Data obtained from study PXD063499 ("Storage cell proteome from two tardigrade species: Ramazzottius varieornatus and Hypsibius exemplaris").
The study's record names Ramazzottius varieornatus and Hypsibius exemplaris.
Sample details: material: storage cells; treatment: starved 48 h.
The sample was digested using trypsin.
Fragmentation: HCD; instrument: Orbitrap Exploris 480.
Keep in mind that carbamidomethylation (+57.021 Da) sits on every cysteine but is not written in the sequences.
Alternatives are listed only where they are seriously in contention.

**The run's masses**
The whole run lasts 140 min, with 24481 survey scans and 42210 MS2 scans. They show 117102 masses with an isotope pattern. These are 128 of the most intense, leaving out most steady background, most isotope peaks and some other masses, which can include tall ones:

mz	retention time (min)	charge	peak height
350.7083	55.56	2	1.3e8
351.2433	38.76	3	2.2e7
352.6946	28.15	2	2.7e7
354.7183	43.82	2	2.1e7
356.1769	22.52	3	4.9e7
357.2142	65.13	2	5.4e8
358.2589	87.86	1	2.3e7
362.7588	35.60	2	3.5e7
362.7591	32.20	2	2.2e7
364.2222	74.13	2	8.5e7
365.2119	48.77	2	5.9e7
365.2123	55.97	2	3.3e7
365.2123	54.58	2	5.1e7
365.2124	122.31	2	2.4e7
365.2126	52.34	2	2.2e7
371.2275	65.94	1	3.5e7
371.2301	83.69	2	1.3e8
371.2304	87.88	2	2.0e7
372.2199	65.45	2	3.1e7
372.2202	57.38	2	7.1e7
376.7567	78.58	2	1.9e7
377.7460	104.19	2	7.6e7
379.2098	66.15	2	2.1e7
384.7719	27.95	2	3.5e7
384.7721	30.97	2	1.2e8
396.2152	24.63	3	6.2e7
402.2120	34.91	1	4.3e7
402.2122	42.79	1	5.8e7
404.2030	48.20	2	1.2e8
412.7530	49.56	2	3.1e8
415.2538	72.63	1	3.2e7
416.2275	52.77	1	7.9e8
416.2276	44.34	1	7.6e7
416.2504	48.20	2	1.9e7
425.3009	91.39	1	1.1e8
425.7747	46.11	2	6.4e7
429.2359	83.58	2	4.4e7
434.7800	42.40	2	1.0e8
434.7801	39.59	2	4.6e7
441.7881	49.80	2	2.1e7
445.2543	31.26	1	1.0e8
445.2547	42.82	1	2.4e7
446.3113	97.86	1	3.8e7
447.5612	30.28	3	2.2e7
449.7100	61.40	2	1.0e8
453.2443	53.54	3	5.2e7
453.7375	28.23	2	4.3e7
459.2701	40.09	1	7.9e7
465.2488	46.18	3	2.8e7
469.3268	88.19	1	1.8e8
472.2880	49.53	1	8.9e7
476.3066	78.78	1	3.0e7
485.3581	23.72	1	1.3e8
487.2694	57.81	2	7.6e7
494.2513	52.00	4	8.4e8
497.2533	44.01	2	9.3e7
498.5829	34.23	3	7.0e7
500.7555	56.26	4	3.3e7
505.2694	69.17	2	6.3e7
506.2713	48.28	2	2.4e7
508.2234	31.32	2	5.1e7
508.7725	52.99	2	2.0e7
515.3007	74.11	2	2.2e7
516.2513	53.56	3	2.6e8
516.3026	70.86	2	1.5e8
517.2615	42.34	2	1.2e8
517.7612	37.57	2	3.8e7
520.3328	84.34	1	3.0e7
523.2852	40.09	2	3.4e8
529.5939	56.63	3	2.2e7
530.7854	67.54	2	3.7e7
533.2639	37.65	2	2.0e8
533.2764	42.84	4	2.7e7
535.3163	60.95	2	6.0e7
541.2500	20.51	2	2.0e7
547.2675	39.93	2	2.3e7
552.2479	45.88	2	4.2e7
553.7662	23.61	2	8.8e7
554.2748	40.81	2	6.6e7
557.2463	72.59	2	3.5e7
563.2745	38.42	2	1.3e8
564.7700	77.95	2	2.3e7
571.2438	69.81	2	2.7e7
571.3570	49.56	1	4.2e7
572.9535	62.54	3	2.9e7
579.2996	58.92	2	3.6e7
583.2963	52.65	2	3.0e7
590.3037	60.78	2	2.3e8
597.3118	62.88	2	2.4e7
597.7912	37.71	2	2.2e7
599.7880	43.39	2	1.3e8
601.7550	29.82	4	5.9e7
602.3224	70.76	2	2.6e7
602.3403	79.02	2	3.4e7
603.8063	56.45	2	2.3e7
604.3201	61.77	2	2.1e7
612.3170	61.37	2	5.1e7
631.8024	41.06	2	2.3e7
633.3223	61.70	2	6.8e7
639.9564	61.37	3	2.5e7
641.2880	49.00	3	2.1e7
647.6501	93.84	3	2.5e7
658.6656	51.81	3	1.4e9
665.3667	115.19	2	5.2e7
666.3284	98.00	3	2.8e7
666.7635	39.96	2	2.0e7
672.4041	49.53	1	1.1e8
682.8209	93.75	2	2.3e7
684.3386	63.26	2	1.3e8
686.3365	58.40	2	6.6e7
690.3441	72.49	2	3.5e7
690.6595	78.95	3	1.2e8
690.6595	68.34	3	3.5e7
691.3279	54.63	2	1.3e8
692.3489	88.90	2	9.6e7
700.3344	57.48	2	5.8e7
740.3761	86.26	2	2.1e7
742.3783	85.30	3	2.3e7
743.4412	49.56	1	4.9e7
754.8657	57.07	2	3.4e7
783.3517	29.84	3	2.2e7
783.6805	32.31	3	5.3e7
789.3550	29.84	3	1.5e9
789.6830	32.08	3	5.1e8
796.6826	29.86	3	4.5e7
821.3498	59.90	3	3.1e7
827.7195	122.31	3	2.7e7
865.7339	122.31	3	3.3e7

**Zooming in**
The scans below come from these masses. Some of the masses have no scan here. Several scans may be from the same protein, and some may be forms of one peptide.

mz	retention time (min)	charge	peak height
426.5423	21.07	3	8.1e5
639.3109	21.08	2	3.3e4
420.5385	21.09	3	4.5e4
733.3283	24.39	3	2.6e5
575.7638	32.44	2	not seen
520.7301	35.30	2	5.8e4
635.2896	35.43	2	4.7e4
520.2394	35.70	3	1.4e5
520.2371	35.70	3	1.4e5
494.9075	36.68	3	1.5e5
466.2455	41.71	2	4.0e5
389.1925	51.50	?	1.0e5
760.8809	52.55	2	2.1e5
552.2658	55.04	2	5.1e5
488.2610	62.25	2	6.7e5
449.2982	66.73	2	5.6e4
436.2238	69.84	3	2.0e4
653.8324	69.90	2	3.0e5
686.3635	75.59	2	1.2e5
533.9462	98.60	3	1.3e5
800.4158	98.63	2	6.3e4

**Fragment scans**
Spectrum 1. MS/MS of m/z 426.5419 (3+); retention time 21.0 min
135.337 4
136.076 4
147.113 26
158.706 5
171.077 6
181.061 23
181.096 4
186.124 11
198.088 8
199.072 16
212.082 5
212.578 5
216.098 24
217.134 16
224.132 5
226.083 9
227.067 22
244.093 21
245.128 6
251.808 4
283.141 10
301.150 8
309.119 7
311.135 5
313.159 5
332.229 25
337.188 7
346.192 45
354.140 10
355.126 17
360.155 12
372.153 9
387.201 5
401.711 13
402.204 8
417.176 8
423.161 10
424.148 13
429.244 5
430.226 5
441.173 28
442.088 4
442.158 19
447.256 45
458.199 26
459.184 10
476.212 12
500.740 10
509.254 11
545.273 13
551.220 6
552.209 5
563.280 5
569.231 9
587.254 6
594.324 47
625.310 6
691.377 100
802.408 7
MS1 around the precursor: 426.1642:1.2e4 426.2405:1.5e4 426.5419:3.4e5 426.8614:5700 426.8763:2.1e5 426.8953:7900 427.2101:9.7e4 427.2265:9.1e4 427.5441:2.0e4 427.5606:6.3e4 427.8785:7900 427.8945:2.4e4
Rank 1: QDQSQPFDGKK
Chance of being right: 99%
Labelled peaks: 147.11 y1+; 186.12 int(GK); 216.10 a2+; 217.13 int(PF-CO); 224.13 y4++; 226.08 b2-H2O+; 227.07 b2-NH3+; 244.09 b2+; 245.13 int(PF); 301.15 int(DGK); 332.23 y3+; 337.19 y6-H2O++; 346.19 y6++; 354.14 b3-H2O+; 355.13 b3-NH3+; 360.16 int(PFD); 372.15 b3+; 401.71 y7-NH3++; 417.18 int(PFDG); 429.24 y4-H2O+; 430.23 y4-NH3+; 441.17 b4-H2O+; 442.16 b4-NH3+; 447.26 y4+; 459.18 b4+; 509.25 y9-NH3++; 545.27 int(PFDGK); 569.23 b5-H2O+; 594.32 y5+; 691.38 y6+; 802.41 y7-NH3+

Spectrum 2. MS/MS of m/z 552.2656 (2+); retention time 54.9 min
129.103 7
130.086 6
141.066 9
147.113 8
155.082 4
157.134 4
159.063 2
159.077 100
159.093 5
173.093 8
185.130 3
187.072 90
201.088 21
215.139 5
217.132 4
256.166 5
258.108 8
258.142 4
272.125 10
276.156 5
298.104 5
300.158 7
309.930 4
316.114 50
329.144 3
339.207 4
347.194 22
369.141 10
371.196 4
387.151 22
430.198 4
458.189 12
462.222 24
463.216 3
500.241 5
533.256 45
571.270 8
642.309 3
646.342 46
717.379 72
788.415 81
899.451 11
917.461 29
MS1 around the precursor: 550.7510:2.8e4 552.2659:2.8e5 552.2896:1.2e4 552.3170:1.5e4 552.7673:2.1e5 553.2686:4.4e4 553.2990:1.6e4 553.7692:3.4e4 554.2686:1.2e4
Rank 1: DAEAALADAEK
Chance of being right: 99%
Labelled peaks: 129.10 y1-H2O+; 130.09 y1-NH3+; 147.11 y1+; 157.13 int(AL-CO); 159.08 a2+; 173.09 int(AE-CO); 185.13 int(AL); 187.07 b2+; 201.09 int(AE); 256.17 int(AAL); 258.11 int(ADA); 258.14 y2-H2O+; 272.13 int(AEA); 276.16 y2+; 298.10 b3-H2O+; 300.16 int(LAD); 316.11 b3+; 347.19 y3+; 369.14 b4-H2O+; 387.15 b4+; 458.19 b5+; 462.22 y4+; 533.26 y5+; 571.27 b6+; 642.31 b7+; 646.34 y6+; 717.38 y7+; 788.42 y8+; 899.45 y9-H2O+; 917.46 y9+

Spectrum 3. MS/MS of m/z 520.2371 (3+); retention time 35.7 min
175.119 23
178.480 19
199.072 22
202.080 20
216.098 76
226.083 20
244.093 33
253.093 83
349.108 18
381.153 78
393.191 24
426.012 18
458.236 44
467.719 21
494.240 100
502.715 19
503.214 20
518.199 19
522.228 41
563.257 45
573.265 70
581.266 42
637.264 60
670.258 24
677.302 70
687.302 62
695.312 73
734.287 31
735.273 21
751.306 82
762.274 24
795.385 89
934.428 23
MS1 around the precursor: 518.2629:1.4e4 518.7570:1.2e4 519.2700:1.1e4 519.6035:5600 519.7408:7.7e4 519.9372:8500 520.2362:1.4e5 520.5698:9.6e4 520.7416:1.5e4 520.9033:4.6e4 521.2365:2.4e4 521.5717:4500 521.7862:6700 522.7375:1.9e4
Rank 1: DHQISNLNDEM(+15.99)AR
Chance of being right: 99%
Labelled peaks: 175.12 y1+; 202.08 int(SN); 253.09 b2+; 381.15 b3+; 393.19 y3+; 458.24 y4-CH4SO+; 494.24 b4+; 522.23 y4+; 563.26 b5-H2O+; 573.27 y5-CH4SO+; 581.27 b5+; 637.26 y5+; 677.30 b6-H2O+; 687.30 y6-CH4SO+; 695.31 b6+; 734.29 y6-NH3+; 751.31 y6+

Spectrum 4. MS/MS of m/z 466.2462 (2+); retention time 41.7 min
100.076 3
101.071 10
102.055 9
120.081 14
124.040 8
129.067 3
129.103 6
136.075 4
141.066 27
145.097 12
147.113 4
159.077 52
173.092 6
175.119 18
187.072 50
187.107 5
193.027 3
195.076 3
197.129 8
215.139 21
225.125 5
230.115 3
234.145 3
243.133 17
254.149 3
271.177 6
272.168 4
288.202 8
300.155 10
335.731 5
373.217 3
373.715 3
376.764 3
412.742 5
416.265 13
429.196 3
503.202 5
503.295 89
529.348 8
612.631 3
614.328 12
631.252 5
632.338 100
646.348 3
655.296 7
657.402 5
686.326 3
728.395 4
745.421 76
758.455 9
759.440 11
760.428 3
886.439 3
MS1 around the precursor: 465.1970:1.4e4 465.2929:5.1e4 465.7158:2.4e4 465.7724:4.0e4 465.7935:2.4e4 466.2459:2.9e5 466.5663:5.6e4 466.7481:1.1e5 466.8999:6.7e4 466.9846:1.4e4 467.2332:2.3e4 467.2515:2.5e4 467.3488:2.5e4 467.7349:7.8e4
Rank 1: GELESQLR
Chance of being right: 99%
Labelled peaks: 101.07 imm Q; 102.06 imm E; 159.08 a2+; 175.12 y1+; 187.07 b2+; 215.14 int(EL-CO); 225.13 int(EL-H2O); 243.13 int(EL); 271.18 y2-NH3+; 288.20 y2+; 300.16 b3+; 373.22 y6++; 416.27 y3+; 429.20 b4+; 503.30 y4+; 614.33 y5-H2O+; 632.34 y5+; 728.40 y6-NH3+; 745.42 y6+

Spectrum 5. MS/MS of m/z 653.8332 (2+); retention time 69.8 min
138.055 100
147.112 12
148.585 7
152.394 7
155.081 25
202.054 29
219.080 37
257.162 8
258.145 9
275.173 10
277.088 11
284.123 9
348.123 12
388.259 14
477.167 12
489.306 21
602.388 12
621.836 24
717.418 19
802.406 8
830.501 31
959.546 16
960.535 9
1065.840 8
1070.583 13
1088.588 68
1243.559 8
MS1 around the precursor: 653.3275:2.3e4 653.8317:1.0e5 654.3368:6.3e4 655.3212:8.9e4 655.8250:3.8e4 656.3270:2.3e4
Rank 1: AM(+15.99)EELDLTLQK
Chance of being right: 99%
Labelled peaks: 147.11 y1+; 155.08 b2-CH4SO+; 219.08 b2+; 257.16 y2-H2O+; 258.15 y2-NH3+; 275.17 y2+; 277.09 int(M(+15.99)E); 284.12 b3-CH4SO+; 348.12 b3+; 388.26 y3+; 477.17 b4+; 489.31 y4+; 602.39 y5+; 621.84 precursor-CH4SO++; 717.42 y6+; 830.50 y7+; 959.55 y8+; 1070.58 y9-H2O+; 1088.59 y9+

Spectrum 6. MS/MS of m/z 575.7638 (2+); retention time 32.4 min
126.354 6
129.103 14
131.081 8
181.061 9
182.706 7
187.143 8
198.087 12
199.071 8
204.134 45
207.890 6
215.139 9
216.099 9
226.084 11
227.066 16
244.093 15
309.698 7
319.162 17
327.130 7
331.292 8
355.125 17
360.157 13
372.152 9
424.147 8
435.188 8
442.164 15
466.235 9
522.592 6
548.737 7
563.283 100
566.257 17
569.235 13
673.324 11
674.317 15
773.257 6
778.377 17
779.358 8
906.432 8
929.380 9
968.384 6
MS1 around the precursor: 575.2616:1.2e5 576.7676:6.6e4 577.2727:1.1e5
Rank 1: QDQSQPFDGK via the M+1 peak
Chance of being right: 99%
Labelled peaks: 129.10 y1-H2O+; 204.13 y2+; 216.10 a2+; 226.08 b2-H2O+; 227.07 b2-NH3+; 244.09 b2+; 319.16 y3+; 355.13 b3-NH3+; 360.16 int(PFD); 372.15 b3+; 466.24 y4+; 563.28 y5+; 566.26 precursor-H2O++; 569.24 b5-H2O+; 674.32 y6-NH3+; 778.38 y7+; 906.43 y8+

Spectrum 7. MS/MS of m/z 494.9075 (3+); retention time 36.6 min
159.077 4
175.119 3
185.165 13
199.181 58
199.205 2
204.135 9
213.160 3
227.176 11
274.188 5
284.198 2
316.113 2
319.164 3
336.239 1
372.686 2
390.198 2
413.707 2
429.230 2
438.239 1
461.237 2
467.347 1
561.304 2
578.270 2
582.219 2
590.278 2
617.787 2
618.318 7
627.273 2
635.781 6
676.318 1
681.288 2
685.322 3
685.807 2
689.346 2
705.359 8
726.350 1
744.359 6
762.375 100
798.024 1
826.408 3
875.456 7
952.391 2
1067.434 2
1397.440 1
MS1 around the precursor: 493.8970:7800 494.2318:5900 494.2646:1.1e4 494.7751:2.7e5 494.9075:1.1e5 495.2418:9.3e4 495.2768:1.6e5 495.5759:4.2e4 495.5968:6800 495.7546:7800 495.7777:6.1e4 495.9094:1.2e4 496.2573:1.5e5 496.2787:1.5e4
Rank 1: LVDAEEHVEAAN(+0.98)GK
Chance of being right: 99%
Labelled peaks: 185.17 a2+; 204.14 y2+; 213.16 b2+; 319.16 y3+; 390.20 y4+; 413.71 y8++; 461.24 y5+; 578.27 y11++; 590.28 y6+; 627.27 y12-NH3++; 635.78 y12++; 676.32 y13-H2O++; 685.32 y13++; 689.35 y7+; 826.41 y8+

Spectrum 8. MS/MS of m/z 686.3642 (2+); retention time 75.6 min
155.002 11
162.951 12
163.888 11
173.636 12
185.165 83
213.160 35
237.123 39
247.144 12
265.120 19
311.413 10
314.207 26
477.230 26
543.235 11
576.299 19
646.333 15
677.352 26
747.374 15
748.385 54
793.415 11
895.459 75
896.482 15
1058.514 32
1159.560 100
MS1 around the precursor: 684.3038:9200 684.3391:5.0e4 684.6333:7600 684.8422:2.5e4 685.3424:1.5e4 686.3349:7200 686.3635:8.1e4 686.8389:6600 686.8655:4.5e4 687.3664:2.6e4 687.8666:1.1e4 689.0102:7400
Rank 1: VITYFATVGASDK
Chance of being right: 99%
Labelled peaks: 185.17 a2+; 213.16 b2+; 237.12 int(TY-CO); 265.12 int(TY); 314.21 b3+; 477.23 y5+; 576.30 y6+; 677.35 y7+; 748.39 y8+; 895.46 y9+; 1058.51 y10+; 1159.56 y11+

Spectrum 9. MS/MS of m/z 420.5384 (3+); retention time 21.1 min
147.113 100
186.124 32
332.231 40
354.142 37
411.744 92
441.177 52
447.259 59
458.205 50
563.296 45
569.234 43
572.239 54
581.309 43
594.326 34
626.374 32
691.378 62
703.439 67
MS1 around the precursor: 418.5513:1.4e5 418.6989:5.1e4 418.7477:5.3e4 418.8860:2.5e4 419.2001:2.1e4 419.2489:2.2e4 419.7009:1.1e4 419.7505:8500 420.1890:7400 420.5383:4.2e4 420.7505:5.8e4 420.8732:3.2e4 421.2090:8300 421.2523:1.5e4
Compared with scan 1, the neutral mass is about 18.01 Da lighter. Recurring here: that scan's y1+, y3+, y4+, y5+ and y6+. Shifted by that mass: that scan's b4+ to 441.18.
Rank 1: QDQS(-18.01)QPFDGKK
Chance of being right: 55%
Alternatives: QD(-18.01)QSQPFDGKK (30%)
The doubt is over which residue is modified.
Labelled peaks (first sequence): 147.11 y1+; 186.12 int(GK); 332.23 y3+; 354.14 b3-H2O+; 441.18 b4+; 447.26 y4+; 569.23 b5+; 594.33 y5+; 691.38 y6+

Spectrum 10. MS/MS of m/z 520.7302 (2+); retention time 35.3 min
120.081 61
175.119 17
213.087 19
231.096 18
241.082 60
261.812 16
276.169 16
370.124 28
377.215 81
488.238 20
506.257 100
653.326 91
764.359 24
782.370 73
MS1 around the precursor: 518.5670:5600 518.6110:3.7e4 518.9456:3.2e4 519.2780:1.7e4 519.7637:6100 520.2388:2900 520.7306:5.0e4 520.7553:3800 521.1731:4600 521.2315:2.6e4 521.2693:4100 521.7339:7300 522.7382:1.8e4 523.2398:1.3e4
Rank 1: EEEFETTR
Chance of being right: 99%
Labelled peaks: 120.08 imm F; 175.12 y1+; 231.10 a2+; 241.08 b2-H2O+; 276.17 y2+; 370.12 b3-H2O+; 377.22 y3+; 506.26 y4+; 653.33 y5+; 764.36 y6-H2O+; 782.37 y6+

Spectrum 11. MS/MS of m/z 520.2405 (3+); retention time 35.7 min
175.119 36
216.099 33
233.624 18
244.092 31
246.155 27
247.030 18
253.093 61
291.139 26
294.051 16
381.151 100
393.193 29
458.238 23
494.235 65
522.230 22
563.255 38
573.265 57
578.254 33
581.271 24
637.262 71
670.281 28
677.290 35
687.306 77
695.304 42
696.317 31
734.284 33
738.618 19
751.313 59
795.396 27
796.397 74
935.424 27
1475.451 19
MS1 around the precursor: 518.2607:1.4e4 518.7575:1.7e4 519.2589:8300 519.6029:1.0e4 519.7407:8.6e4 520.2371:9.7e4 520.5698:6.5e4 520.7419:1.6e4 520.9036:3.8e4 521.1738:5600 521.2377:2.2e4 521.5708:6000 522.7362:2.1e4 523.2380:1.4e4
The same precursor as scan 3 and at about the same time. Shared peaks include scan 3's b4+, b5+, b6+, y1+, y3+, y4+, y5+ and y6+.
Rank 1: DHQISNLNDEM(+15.99)AR
Chance of being right: 90%
Labelled peaks: 175.12 y1+; 246.16 y2+; 253.09 b2+; 291.14 b5++; 381.15 b3+; 393.19 y3+; 458.24 y4-CH4SO+; 494.24 b4+; 522.23 y4+; 563.26 b5-H2O+; 573.27 y5-CH4SO+; 581.27 b5+; 637.26 y5+; 677.29 b6-H2O+; 687.31 y6-CH4SO+; 695.30 b6+; 734.28 y6-NH3+; 751.31 y6+

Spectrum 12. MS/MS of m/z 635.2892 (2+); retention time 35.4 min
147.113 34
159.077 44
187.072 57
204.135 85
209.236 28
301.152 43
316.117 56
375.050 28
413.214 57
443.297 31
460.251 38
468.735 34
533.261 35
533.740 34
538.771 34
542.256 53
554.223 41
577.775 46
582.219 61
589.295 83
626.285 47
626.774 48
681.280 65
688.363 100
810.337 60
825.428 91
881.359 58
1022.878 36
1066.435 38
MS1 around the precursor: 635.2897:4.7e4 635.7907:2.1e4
Rank 1: DAEEHVEAANGK
Chance of being right: 99%
Labelled peaks: 147.11 y1+; 159.08 a2+; 187.07 b2+; 204.14 y2+; 301.15 y3-NH3+; 316.12 b3+; 413.21 y8++; 460.25 y5+; 468.74 y9-H2O++; 533.26 y10-H2O++; 533.74 y10-NH3++; 542.26 y10++; 554.22 a5+; 577.78 y11++; 582.22 b5+; 589.30 y6+; 626.29 precursor-H2O++; 626.77 precursor-NH3++; 681.28 b6+; 688.36 y7+; 810.34 b7+; 825.43 y8+; 881.36 b8+; 1066.44 b10+

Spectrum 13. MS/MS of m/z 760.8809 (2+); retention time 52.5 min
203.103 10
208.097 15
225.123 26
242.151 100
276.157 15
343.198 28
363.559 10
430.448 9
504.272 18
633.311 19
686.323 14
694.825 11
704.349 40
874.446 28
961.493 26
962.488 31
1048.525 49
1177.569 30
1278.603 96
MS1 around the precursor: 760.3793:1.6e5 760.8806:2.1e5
Rank 1: LQTESSGIAEVEEK via the M+1 peak
Chance of being right: 99%
Labelled peaks: 225.12 b2-NH3+; 242.15 b2+; 276.16 y2+; 343.20 b3+; 504.27 y4+; 633.31 y5+; 686.32 y6-H2O+; 694.83 y13-H2O++; 704.35 y6+; 874.45 y8+; 961.49 y9+; 1048.53 y10+; 1177.57 y11+; 1278.60 y12+

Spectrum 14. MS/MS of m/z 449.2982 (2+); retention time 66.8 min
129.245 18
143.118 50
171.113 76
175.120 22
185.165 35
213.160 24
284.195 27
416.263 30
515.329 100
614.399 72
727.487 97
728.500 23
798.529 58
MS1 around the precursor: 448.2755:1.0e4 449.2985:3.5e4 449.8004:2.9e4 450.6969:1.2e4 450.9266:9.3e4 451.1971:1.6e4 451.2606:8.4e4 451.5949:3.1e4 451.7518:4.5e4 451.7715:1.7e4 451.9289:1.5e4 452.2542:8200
Rank 1: VALVVLQR
Chance of being right: 99%
Labelled peaks: 143.12 a2+; 171.11 b2+; 175.12 y1+; 185.17 int(LV-CO); 213.16 int(LV); 284.20 b3+; 416.26 y3+; 515.33 y4+; 614.40 y5+; 727.49 y6+; 798.53 y7+

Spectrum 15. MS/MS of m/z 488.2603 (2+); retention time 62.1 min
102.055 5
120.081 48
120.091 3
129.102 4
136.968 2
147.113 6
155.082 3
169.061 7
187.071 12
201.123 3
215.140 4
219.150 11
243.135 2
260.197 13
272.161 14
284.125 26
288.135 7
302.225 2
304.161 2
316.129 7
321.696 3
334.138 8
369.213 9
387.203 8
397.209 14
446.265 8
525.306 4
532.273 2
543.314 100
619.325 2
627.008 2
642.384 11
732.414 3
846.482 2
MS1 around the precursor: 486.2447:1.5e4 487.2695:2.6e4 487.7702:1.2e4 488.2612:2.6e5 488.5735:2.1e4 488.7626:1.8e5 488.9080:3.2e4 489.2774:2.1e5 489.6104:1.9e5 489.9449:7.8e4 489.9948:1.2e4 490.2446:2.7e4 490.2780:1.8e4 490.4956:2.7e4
Rank 1: EGFVPGEIK
Chance of being right: 99%
Labelled peaks: 102.06 a1+; 120.08 imm F; 129.10 y1-H2O+; 147.11 y1+; 155.08 int(PG); 169.06 b2-H2O+; 187.07 b2+; 215.14 int(EI-CO); 243.14 int(EI); 260.20 y2+; 272.16 y5++; 284.13 int(PGE); 316.13 b3-H2O+; 321.70 y6++; 334.14 b3+; 397.21 int(PGEI); 446.27 y4+; 525.31 y5-H2O+; 543.31 y5+; 642.38 y6+; 846.48 y8+

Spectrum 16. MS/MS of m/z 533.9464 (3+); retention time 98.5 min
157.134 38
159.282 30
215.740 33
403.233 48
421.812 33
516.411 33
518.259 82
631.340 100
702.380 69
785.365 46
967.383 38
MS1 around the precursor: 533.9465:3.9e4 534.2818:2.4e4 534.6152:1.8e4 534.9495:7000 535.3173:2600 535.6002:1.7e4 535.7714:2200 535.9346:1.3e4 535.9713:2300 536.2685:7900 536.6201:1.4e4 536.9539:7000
Rank 1: LQGELEDLAIDVER
Chance of being right: 90%
Labelled peaks: 403.23 y3+; 518.26 y4+; 631.34 y5+; 702.38 y6+; 785.37 b7+

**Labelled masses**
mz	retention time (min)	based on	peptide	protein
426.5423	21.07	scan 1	QDQSQPFDGKK	Myosin heavy chain, muscle (A0A1W0X9Z6)
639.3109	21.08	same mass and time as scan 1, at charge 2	QDQSQPFDGKK	Myosin heavy chain, muscle (A0A1W0X9Z6)
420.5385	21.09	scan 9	QDQS(-18.01)QPFDGKK (site uncertain)	Myosin heavy chain, muscle (A0A1W0X9Z6)
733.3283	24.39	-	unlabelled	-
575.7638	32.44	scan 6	QDQSQPFDGK via the M+1 peak	Myosin heavy chain, muscle (A0A1W0X9Z6)
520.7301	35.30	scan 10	EEEFETTR	a variant or close relative of Myosin heavy chain, muscle (A0A1W0X9Z6)
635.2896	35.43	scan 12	DAEEHVEAANGK	a variant or close relative of Myosin heavy chain, muscle (A0A1W0X9Z6)
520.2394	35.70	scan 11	DHQISNLNDEM(+15.99)AR	Myosin heavy chain, muscle (A0A1W0X9Z6)
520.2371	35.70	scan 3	DHQISNLNDEM(+15.99)AR	Myosin heavy chain, muscle (A0A1W0X9Z6)
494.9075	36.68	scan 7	LVDAEEHVEAAN(+0.98)GK	a variant or close relative of Myosin heavy chain, muscle (A0A1W0X9Z6)
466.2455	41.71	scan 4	GELESQLR	Myosin heavy chain, muscle (A0A1W0X9Z6)
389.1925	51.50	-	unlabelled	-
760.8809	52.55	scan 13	LQTESSGIAEVEEK via the M+1 peak	Myosin heavy chain, muscle (A0A1W0X9Z6)
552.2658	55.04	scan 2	DAEAALADAEK	Myosin heavy chain, muscle (A0A1W0X9Z6)
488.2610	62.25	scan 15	EGFVPGEIK	Myosin heavy chain, muscle (A0A1W0X9Z6)
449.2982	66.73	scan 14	VALVVLQR	Myosin heavy chain, muscle (A0A1W0X9Z6)
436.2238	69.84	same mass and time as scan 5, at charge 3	AM(+15.99)EELDLTLQK	Myosin heavy chain, muscle (A0A1W0X9Z6)
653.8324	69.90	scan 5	AM(+15.99)EELDLTLQK	Myosin heavy chain, muscle (A0A1W0X9Z6)
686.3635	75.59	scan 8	VITYFATVGASDK	Myosin heavy chain, muscle (A0A1W0X9Z6)
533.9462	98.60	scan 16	LQGELEDLAIDVER	a variant or close relative of Myosin heavy chain, muscle (A0A1W0X9Z6)
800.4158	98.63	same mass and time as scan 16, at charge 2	LQGELEDLAIDVER	a variant or close relative of Myosin heavy chain, muscle (A0A1W0X9Z6)

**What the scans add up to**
- Scans 1, 2, 3, 4, 5, 6, 7, 8, 9, 10, 11, 12, 13, 14, 15 and 16: 14 peptides of Myosin heavy chain, muscle (BV898_01897, A0A1W0X9Z6) or of its close relatives.